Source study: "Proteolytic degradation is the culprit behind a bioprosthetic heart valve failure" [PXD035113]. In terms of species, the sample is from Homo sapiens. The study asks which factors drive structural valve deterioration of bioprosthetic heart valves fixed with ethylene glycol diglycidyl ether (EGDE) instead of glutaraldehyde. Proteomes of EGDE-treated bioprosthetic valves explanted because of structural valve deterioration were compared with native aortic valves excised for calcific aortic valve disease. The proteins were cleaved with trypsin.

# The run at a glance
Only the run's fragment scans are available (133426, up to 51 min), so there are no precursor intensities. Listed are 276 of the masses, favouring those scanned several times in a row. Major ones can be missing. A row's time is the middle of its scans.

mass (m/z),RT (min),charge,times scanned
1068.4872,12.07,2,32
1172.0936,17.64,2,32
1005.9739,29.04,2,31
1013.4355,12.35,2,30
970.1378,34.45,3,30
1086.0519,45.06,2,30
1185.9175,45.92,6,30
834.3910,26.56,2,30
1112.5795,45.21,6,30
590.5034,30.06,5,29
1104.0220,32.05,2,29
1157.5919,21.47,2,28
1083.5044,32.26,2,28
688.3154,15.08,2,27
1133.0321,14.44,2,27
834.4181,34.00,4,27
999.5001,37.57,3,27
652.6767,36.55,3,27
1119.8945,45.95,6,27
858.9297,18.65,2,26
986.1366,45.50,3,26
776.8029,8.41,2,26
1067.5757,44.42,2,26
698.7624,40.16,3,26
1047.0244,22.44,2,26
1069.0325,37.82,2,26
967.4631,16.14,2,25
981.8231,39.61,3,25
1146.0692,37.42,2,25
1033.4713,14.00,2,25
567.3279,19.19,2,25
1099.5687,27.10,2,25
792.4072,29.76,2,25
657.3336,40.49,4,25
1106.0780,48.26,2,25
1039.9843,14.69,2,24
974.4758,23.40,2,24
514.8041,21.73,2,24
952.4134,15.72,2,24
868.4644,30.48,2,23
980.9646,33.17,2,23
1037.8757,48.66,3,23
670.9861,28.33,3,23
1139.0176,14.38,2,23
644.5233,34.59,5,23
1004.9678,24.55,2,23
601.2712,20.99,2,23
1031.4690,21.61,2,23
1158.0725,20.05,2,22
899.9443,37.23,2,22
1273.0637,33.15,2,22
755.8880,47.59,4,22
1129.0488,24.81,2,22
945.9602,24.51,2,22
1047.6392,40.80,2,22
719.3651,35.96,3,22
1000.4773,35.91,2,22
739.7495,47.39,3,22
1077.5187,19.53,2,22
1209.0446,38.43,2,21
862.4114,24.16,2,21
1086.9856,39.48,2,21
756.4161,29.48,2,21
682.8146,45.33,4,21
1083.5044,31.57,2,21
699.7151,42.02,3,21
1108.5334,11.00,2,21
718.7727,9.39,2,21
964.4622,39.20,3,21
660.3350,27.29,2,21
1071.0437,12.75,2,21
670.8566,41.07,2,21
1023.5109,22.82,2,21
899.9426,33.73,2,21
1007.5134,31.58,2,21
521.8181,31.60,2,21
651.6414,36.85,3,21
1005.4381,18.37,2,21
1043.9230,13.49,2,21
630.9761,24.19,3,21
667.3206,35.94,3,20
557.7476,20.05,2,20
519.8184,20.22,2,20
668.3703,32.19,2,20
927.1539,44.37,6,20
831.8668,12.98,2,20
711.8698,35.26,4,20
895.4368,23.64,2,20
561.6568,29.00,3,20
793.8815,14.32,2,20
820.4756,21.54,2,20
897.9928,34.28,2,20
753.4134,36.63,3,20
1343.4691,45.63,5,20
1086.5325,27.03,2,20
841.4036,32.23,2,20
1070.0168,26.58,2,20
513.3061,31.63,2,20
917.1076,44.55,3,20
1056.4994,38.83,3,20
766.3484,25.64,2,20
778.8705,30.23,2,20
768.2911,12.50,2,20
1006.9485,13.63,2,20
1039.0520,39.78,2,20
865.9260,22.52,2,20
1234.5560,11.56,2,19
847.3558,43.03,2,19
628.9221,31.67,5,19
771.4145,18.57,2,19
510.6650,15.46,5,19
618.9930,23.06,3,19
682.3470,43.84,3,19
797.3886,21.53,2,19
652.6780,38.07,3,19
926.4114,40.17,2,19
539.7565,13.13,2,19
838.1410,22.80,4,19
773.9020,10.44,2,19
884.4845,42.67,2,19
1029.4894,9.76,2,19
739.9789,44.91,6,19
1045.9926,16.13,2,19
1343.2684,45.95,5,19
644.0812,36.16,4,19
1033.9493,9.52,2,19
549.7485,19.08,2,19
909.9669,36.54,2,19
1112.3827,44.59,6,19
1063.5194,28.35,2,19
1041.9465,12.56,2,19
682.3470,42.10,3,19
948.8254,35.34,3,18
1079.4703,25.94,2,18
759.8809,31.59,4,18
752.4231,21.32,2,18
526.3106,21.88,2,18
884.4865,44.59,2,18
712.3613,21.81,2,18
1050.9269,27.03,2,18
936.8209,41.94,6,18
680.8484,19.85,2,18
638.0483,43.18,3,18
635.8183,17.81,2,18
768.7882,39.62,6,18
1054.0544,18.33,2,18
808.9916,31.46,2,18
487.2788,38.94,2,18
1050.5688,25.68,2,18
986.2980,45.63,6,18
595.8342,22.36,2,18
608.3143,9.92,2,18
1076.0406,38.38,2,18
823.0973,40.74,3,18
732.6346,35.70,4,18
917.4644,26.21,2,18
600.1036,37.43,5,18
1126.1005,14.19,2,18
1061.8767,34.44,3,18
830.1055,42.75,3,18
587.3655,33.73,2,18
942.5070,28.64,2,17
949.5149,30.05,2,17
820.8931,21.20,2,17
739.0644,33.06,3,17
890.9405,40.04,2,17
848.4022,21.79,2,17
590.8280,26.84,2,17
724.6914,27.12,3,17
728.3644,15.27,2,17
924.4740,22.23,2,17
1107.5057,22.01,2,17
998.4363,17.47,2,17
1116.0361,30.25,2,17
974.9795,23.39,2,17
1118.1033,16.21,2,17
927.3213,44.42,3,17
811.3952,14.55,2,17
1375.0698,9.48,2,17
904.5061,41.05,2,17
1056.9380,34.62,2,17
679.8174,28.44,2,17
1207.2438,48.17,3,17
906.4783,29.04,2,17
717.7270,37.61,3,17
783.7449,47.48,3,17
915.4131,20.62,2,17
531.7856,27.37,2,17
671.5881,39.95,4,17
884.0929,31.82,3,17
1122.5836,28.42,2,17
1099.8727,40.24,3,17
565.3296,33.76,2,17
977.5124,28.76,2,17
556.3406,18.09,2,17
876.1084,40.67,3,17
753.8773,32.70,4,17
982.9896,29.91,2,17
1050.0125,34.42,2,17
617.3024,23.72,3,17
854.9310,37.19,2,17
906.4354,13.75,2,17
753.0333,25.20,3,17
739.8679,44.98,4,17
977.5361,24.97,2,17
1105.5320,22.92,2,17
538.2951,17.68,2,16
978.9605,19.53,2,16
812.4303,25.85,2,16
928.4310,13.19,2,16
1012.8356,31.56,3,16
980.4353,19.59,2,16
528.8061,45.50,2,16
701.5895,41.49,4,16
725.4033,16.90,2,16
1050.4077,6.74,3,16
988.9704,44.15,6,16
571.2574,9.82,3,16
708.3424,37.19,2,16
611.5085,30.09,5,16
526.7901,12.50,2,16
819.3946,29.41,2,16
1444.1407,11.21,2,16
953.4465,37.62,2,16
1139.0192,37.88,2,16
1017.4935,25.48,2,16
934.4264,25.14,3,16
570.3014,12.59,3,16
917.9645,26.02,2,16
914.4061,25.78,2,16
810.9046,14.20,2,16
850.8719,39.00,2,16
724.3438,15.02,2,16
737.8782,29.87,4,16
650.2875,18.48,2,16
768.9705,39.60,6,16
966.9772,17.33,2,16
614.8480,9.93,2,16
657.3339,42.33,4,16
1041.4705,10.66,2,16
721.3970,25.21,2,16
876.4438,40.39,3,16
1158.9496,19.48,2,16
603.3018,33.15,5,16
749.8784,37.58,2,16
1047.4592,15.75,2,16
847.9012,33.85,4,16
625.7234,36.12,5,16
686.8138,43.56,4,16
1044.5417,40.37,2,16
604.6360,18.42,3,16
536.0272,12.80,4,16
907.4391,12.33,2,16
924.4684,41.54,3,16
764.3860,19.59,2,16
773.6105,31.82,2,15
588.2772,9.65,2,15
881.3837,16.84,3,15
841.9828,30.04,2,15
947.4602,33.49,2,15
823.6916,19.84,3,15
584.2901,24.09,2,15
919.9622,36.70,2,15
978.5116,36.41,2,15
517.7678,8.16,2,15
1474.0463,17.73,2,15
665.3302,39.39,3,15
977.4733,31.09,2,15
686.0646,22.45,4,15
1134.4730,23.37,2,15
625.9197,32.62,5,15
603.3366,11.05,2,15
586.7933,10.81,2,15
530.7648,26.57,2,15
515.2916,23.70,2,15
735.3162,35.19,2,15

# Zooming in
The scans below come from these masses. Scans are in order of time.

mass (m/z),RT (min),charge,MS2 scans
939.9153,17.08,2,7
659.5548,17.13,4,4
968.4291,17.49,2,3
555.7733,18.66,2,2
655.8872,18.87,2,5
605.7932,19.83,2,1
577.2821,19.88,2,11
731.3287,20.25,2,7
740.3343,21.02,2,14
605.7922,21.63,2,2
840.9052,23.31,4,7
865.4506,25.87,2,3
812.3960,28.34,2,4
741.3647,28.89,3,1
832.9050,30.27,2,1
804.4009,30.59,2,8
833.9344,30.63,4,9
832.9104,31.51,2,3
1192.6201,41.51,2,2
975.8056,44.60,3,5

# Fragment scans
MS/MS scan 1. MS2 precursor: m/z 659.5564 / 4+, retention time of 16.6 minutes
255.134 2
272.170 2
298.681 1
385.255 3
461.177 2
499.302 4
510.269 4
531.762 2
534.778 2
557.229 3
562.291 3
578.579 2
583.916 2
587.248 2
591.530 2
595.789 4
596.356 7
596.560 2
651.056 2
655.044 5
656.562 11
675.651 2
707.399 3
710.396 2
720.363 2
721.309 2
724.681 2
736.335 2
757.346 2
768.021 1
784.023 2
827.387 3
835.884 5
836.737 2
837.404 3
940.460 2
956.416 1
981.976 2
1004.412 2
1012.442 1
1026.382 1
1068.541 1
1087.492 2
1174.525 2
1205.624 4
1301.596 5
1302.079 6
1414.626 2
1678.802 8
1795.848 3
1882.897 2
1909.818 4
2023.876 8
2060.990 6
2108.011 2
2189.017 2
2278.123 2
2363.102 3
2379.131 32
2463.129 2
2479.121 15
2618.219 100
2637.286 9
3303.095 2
Top hit: GVC[Carbamidomethyl]EETSGAYEKTDTDGKFLYHK [60%]
Peaks accounted for:
655.044: precursor-H2O++++
707.399: y5
956.416: b18-NH3++
2060.990: y18
2479.121: y21

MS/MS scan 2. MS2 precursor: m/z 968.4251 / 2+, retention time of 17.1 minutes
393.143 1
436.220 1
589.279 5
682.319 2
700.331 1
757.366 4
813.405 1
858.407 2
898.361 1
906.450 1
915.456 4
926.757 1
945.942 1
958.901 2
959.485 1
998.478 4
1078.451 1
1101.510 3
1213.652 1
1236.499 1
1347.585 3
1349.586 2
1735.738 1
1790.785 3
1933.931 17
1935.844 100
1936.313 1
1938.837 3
Top hit: LSC[Carbamidomethyl]SYSH[Carbamidomethyl]WSAPAPQC[Carbamidomethyl]K [15%]; [Carbamidomethyl]-LSC[Carbamidomethyl]SYSHWSAPAPQC[Carbamidomethyl]K [15%]
Peaks accounted for, taking the likeliest candidate:
700.331: y6
858.407: y8
1078.451: b8
1236.499: b10
1735.738: y14
1935.844: precursor

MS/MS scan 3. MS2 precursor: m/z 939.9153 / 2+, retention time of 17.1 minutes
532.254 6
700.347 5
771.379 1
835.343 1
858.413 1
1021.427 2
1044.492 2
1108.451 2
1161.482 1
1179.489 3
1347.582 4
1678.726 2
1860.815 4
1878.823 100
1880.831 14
Top hit: LSC[Carbamidomethyl]SYSHWSAPAPQC[Carbamidomethyl]K [90%]
Peaks accounted for:
532.254: y4
700.347: y6
771.379: y7
835.343: b7
858.413: y8
1021.427: b8
1044.492: y9
1108.451: b9
1161.482: b10-H2O
1179.489: b10
1347.582: b12
1678.726: y14
1878.823: precursor

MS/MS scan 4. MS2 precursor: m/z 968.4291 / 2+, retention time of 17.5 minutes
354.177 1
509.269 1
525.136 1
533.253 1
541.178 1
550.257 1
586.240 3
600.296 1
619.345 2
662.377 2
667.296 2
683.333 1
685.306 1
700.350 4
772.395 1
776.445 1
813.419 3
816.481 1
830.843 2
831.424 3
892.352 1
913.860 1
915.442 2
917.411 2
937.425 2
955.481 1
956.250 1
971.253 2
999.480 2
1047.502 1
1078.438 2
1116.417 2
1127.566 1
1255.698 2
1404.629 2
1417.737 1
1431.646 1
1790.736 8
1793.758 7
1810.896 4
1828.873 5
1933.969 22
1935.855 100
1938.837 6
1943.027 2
Top hit: [Carbamidomethyl]-LSC[Carbamidomethyl]SYSHWSAPAPQC[Carbamidomethyl]K [35%]
Peaks accounted for:
667.296: b11++
700.350: y6
830.843: y14-H2O++
892.352: b7
1078.438: b8
1431.646: y12
1935.855: precursor

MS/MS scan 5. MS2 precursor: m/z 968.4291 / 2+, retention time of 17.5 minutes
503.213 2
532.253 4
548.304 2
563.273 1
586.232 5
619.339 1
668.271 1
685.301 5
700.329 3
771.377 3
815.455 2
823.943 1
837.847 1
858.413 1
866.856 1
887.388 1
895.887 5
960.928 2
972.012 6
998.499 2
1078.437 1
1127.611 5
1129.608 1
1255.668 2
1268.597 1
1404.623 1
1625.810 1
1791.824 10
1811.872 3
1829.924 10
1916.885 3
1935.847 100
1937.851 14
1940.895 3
Top hit: [Carbamidomethyl]-LSC[Carbamidomethyl]SYSHWSAPAPQC[Carbamidomethyl]K [35%]
Peaks accounted for:
532.253: y4
668.271: b5
771.377: y7
858.413: y8
1078.437: b8
1268.597: y11
1404.623: b12
1935.847: precursor

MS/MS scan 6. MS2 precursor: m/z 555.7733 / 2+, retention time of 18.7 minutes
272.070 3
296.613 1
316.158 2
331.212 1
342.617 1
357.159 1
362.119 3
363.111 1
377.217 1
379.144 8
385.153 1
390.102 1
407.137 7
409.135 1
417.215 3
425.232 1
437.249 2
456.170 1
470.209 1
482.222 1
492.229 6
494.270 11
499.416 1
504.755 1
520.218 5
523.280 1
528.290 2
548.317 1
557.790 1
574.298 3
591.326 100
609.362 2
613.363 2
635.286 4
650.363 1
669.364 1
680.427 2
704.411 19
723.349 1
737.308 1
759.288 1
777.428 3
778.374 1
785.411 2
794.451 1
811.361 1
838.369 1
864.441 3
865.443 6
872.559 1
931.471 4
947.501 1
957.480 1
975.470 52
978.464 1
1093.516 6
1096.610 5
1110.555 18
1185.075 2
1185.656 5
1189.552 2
Top hit: YT[Dehydrated]C[Carbamidomethyl]LPGYVR [85%]
Peaks accounted for:
357.159: T[Dehydrated]C[Carbamidomethyl]L internal
379.144: a3
407.137: b3
417.215: PGYV internal
437.249: y3
492.229: a4
494.270: y4
520.218: b4
574.298: y5-NH3
591.326: y5
704.411: y6
864.441: y7

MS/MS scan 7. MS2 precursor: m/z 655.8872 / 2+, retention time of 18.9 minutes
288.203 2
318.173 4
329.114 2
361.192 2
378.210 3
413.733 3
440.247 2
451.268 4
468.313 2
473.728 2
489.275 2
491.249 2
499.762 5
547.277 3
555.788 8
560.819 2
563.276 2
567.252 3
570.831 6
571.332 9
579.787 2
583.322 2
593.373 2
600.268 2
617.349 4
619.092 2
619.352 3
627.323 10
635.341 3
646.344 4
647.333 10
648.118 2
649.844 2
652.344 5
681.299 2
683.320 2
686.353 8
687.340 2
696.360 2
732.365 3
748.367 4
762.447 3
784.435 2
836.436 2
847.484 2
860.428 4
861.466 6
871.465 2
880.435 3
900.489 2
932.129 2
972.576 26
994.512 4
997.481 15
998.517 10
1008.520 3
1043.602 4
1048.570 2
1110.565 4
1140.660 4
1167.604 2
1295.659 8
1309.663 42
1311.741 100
Top hit: GLPAPIEK[Carbamidomethyl]TISK [20%]; GLPAPIE[Carbamidomethyl]KTISK [15%]
Peaks accounted for, taking the likeliest candidate:
570.831: y10++
571.332: y10++ iso1
762.447: y6
972.576: y8
1043.602: y9
1140.660: y10

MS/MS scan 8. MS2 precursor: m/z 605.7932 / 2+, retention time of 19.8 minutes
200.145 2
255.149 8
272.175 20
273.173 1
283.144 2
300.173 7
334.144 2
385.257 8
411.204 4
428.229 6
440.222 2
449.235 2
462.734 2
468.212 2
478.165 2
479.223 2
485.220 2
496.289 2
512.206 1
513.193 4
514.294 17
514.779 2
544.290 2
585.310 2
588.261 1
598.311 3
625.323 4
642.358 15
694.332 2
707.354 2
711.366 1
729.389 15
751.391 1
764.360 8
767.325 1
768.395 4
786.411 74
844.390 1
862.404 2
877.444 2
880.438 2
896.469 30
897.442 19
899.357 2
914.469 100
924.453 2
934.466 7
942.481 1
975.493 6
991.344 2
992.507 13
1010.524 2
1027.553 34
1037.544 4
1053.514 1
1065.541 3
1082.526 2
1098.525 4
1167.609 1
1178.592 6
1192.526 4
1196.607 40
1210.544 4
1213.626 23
Top hit: FEGIAC[Carbamidomethyl]E[Carbamidomethyl]ISK [30%]
Peaks accounted for:
334.144: b3
764.360: y6
877.444: y7
934.466: y8

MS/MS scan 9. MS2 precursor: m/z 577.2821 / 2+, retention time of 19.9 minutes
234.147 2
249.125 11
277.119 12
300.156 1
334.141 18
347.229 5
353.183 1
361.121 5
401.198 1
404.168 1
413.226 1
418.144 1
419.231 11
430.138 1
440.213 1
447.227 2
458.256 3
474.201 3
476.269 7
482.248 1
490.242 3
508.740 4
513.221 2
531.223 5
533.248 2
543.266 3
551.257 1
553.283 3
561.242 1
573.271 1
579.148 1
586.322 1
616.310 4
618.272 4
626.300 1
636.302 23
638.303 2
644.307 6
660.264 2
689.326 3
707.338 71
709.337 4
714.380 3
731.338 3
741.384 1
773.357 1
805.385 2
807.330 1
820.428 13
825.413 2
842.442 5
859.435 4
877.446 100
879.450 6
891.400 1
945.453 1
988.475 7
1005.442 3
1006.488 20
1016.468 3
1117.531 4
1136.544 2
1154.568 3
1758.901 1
Top hit: FEGIAC[Carbamidomethyl]EISK [99%]
Peaks accounted for:
234.147: y2
249.125: a2
277.119: b2
300.156: EGI internal
334.141: b3
347.229: y3
361.121: AC[Carbamidomethyl]E internal
419.231: a4
447.227: b4
458.256: y4-H2O
474.201: IAC[Carbamidomethyl]E internal
476.269: y4
636.302: y5
689.326: y6-H2O
707.338: y6
807.330: b7
820.428: y7
859.435: y8-H2O
877.446: y8
988.475: y9-H2O
1006.488: y9

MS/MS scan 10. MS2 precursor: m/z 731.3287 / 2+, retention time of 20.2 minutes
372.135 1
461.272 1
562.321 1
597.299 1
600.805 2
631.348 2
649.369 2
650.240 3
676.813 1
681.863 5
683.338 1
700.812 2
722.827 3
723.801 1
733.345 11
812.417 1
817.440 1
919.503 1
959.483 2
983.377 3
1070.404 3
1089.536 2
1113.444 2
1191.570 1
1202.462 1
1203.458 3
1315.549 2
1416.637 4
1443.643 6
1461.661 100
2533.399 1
Top hit: QC[Carbamidomethyl]T[Dehydrated]MFYSTSNIK [25%]
Peaks accounted for:
372.135: b3
461.272: y4
562.321: y5
631.348: y6-H2O
650.240: b5
812.417: y7
959.483: y8
983.377: b8-H2O
1070.404: b9-H2O
1202.462: b10
1315.549: b11
1461.661: precursor

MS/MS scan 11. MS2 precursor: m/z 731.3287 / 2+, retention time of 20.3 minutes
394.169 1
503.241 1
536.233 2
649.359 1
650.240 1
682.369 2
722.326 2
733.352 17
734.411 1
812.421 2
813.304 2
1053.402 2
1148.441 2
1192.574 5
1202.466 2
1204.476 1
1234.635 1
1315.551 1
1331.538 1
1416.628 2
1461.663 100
Top hit: QC[Carbamidomethyl]T[Dehydrated]MFYSTSNIK [35%]
Peaks accounted for:
649.359: y6
650.240: b5
722.326: precursor-H2O++
812.421: y7
813.304: b6
1202.466: b10
1315.551: b11
1461.663: precursor

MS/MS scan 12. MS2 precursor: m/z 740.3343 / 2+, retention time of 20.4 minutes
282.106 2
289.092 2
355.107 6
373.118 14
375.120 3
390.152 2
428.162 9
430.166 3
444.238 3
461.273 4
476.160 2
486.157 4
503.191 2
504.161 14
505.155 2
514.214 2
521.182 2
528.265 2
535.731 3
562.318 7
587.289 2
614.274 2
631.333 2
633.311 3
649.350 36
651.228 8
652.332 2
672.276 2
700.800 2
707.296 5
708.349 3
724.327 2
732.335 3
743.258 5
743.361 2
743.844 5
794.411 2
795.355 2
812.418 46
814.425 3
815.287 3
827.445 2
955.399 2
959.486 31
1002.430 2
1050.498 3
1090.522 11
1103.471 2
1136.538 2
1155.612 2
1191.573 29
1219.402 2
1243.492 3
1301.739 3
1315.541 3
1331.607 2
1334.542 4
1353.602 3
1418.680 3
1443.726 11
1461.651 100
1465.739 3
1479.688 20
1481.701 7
Top hit: QC[Carbamidomethyl]TMFYSTSNIK [99%]
Peaks accounted for:
289.092: b2
373.118: b3-NH3
444.238: y4-NH3
461.273: y4
504.161: b4-NH3
521.182: b4
562.318: y5
587.289: y10-H2O++
631.333: y6-H2O
649.350: y6
651.228: b5-NH3
794.411: y7-H2O
812.418: y7
959.486: y8
1090.522: y9
1191.573: y10
1315.541: b11-H2O

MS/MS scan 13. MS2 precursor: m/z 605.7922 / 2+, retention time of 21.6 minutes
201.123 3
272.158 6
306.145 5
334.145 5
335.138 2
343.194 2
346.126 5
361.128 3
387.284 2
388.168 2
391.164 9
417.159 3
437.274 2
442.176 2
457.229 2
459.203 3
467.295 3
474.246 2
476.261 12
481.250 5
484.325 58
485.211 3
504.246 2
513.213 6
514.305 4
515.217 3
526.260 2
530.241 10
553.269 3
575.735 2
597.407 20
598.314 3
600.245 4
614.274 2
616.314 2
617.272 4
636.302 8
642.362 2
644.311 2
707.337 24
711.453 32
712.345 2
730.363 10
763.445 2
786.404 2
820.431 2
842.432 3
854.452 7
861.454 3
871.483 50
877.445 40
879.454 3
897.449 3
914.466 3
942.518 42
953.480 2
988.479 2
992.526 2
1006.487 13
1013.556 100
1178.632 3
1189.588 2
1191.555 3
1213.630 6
Against scan 9, this peptide measures about 57.02 Da heavier. Shared peaks include that scan's y5, y6, y7, y8 and y9. Shifted by that mass: scan 9's b2 to 334.145, b3 to 391.164, b4 to 504.246.
Top hit: [Carbamidomethyl]-FEGIAC[Carbamidomethyl]EISK [85%]
Peaks accounted for:
306.145: a2
334.145: b2
391.164: b3
504.246: b4
636.302: y5
707.337: y6
820.431: y7
877.445: y8
988.479: y9-H2O
1006.487: y9

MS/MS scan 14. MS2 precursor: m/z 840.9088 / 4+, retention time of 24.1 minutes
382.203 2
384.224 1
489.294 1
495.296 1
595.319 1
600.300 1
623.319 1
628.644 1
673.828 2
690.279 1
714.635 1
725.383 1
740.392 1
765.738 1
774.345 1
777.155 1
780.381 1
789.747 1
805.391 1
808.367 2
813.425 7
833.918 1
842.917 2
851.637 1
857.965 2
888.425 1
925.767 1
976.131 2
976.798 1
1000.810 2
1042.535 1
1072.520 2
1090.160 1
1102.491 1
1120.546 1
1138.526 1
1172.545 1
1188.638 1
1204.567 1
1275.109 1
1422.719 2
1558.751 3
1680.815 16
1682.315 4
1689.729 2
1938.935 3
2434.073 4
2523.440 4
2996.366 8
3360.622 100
Top hit: unknown

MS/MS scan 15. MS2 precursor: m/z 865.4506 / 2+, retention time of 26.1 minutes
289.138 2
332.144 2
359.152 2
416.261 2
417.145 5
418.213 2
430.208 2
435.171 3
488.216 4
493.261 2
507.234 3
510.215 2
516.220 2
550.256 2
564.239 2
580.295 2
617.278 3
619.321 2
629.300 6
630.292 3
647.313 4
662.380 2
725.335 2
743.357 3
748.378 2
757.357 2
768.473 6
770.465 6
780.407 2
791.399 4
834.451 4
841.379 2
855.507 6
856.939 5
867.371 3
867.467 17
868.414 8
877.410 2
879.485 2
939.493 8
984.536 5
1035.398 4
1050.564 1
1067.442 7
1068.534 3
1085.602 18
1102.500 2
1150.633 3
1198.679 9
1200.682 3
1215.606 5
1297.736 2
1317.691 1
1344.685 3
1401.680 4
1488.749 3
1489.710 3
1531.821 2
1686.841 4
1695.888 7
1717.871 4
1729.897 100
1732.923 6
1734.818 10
Top hit: AHWGQGTLVTVSSASTK [55%]
Peaks accounted for:
493.261: y5
580.295: y6
619.321: b12++
780.407: y8
856.939: precursor-NH3++
879.485: y9
1150.633: y12
1317.691: y14-H2O
1729.897: precursor

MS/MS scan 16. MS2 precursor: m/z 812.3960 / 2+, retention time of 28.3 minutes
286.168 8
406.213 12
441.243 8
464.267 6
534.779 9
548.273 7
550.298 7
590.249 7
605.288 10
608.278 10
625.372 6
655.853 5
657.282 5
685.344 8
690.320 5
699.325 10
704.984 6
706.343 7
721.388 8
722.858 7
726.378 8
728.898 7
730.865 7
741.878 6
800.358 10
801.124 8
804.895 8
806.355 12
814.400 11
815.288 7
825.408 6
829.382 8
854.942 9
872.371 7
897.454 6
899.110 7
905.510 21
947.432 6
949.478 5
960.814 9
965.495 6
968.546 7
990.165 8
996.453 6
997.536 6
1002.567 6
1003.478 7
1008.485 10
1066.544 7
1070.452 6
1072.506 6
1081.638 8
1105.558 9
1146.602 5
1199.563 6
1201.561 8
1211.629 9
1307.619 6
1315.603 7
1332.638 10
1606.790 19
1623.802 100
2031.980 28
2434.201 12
Top hit: YKNW[Oxidation]PESVYFFK [40%]
Peaks accounted for:
406.213: b3
441.243: y3
608.278: b4
730.865: y11++
1201.561: y9-NH3
1315.603: y10-NH3
1332.638: y10

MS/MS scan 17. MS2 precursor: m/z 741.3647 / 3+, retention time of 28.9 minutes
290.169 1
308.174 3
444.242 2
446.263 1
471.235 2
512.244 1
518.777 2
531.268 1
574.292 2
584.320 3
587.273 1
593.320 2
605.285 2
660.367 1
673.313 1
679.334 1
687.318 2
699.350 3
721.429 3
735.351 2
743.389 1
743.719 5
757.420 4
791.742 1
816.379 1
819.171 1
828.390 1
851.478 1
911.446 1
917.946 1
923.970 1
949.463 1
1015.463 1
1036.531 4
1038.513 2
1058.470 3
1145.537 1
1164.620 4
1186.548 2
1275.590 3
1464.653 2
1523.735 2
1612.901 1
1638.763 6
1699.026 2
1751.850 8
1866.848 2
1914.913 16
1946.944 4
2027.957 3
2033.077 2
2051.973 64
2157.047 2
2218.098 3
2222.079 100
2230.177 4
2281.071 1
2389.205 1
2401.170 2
Top hit: AVHYLDETEQWEKFGLEK [99%]
Peaks accounted for:
308.174: b3
446.263: y4
471.235: b4
518.777: y8++
574.292: y9-NH3++
584.320: b5
593.320: y5
699.350: b6
721.429: y6
735.351: precursor-H2O+++
828.390: b7
949.463: y15-NH3++
1036.531: y8
1058.470: b9
1164.620: y9
1186.548: b10
1523.735: y12
1638.763: y13
1751.850: y14
1914.913: y15
1946.944: b16
2051.973: y16
2222.079: precursor

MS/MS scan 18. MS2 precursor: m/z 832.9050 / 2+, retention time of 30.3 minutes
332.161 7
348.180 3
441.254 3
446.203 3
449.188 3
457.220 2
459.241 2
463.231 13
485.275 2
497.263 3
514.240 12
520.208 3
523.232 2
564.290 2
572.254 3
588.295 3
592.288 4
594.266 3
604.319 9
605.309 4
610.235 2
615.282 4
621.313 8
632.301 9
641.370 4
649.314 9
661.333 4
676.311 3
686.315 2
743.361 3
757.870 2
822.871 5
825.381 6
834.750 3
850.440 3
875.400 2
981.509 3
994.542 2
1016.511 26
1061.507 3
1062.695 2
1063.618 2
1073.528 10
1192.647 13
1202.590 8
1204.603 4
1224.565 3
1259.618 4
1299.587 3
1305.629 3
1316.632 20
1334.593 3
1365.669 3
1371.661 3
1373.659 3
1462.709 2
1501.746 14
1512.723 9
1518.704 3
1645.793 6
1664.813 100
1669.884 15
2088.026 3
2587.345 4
Top hit: YK[Carbamidomethyl]NWPESVYFFK [65%]; [Carbamidomethyl]-YKNWPESVYFFK [10%]
Peaks accounted for, taking the likeliest candidate:
332.161: b2-NH3
441.254: y3
446.203: b3-NH3
463.231: b3
604.319: y4
621.313: a4
649.314: b4
686.315: b10++
875.400: b6
1016.511: y8
1061.507: b8
1202.590: y9
1224.565: b9
1299.587: y10-NH3
1316.632: y10
1371.661: b10
1501.746: y11
1518.704: b11
1664.813: precursor

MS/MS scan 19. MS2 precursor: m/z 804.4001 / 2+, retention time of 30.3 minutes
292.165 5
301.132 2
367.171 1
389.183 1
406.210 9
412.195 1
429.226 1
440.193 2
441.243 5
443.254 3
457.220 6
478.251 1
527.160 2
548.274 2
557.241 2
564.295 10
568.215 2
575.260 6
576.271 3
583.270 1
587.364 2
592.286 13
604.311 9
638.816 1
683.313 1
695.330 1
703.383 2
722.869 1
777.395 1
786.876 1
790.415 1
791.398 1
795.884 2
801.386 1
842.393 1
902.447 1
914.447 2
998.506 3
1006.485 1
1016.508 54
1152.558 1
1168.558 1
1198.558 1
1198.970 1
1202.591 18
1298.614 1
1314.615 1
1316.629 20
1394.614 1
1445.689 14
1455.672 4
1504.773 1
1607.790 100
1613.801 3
Top hit: YKNWPESVYFFK [99%]
Peaks accounted for:
292.165: b2
301.132: NW internal
389.183: b3-NH3
406.210: b3
429.226: KNW internal
441.243: y3
564.295: a4
575.260: b4-NH3
592.286: b4
604.311: y4
703.383: y5
722.869: y11++
790.415: y6
795.884: precursor-NH3++
998.506: y8-H2O
1016.508: y8
1202.591: y9
1298.614: y10-H2O
1314.615: b10
1316.629: y10
1607.790: precursor

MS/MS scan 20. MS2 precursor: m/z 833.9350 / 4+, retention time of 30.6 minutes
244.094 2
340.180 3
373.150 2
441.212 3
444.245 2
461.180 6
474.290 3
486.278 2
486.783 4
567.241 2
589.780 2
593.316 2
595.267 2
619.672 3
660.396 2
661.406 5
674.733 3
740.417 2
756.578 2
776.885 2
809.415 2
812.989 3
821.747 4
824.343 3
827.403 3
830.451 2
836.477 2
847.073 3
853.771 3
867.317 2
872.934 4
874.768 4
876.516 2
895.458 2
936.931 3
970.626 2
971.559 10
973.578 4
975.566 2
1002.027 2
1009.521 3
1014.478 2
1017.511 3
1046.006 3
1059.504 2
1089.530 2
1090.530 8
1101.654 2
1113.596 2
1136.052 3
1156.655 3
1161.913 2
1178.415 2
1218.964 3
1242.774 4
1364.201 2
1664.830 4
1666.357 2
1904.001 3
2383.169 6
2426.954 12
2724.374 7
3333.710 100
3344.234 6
Top hit: unidentified

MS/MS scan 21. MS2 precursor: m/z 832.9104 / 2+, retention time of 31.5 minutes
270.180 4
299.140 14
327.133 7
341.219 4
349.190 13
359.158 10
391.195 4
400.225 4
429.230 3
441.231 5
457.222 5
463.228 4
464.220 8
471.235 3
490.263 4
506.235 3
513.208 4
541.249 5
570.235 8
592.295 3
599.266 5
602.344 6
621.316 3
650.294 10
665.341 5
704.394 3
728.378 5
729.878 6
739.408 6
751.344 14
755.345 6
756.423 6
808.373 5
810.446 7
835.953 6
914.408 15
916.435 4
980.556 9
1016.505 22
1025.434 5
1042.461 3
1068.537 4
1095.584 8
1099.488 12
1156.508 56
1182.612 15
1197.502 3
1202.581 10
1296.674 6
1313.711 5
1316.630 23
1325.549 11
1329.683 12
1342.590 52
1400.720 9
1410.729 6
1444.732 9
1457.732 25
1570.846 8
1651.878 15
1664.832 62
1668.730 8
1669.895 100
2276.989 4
Top hit: [Carbamidomethyl]-YKNWPESVYFFK [35%]
Peaks accounted for:
349.190: b2
463.228: b3
650.294: y10-NH3++
751.344: b11-NH3++
1016.505: y8
1202.581: y9
1316.630: y10
1444.732: y11

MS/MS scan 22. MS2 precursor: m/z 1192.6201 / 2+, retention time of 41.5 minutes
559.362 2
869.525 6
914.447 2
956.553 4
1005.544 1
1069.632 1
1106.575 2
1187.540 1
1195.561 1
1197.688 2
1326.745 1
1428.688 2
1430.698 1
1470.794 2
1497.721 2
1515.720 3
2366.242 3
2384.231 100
Top hit: TASDPLDTLGSEGALSPGGVASLLR [90%]
Peaks accounted for:
559.362: y5
869.525: y9
914.447: b9
956.553: y10
1005.544: y21++
1069.632: y11
1106.575: y23++
1187.540: b12
1197.688: y13
1326.745: y14
1428.688: b15
1470.794: y16
1497.721: b16-H2O
1515.720: b16
2384.231: precursor

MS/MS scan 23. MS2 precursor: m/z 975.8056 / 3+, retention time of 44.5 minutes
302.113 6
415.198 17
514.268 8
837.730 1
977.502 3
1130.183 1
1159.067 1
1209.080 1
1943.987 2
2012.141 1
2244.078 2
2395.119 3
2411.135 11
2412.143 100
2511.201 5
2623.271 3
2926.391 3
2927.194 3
Top hit: DWLVPATC[Carbamidomethyl]EPIQSVFFFSGDKYYR [60%]
Peaks accounted for:
302.113: b2
415.198: b3
514.268: b4
2244.078: y18
2395.119: y20-NH3
2412.143: y20
2511.201: y21

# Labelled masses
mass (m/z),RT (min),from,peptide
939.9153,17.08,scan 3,LSC[Carbamidomethyl]SYSHWSAPAPQC[Carbamidomethyl]K
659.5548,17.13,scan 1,GVC[Carbamidomethyl]EETSGAYEKTDTDGKFLYHK (uncertain)
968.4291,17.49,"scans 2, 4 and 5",[Carbamidomethyl]-LSC[Carbamidomethyl]SYSHWSAPAPQC[Carbamidomethyl]K (only a guess)
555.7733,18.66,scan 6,YT[Dehydrated]C[Carbamidomethyl]LPGYVR
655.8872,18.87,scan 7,GLPAPIEK[Carbamidomethyl]TISK (only a guess)
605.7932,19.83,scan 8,FEGIAC[Carbamidomethyl]E[Carbamidomethyl]ISK (only a guess)
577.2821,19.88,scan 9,FEGIAC[Carbamidomethyl]EISK
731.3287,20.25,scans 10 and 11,QC[Carbamidomethyl]T[Dehydrated]MFYSTSNIK (only a guess)
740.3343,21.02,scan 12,QC[Carbamidomethyl]TMFYSTSNIK
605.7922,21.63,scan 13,[Carbamidomethyl]-FEGIAC[Carbamidomethyl]EISK
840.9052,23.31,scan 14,unknown
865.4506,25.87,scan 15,AHWGQGTLVTVSSASTK (uncertain)
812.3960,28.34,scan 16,YKNW[Oxidation]PESVYFFK (only a guess)
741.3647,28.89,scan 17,AVHYLDETEQWEKFGLEK
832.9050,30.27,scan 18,YK[Carbamidomethyl]NWPESVYFFK (uncertain)
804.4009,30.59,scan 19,YKNWPESVYFFK
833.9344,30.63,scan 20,unknown
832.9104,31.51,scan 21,[Carbamidomethyl]-YKNWPESVYFFK (only a guess)
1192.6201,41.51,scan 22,TASDPLDTLGSEGALSPGGVASLLR
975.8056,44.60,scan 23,DWLVPATC[Carbamidomethyl]EPIQSVFFFSGDKYYR (uncertain)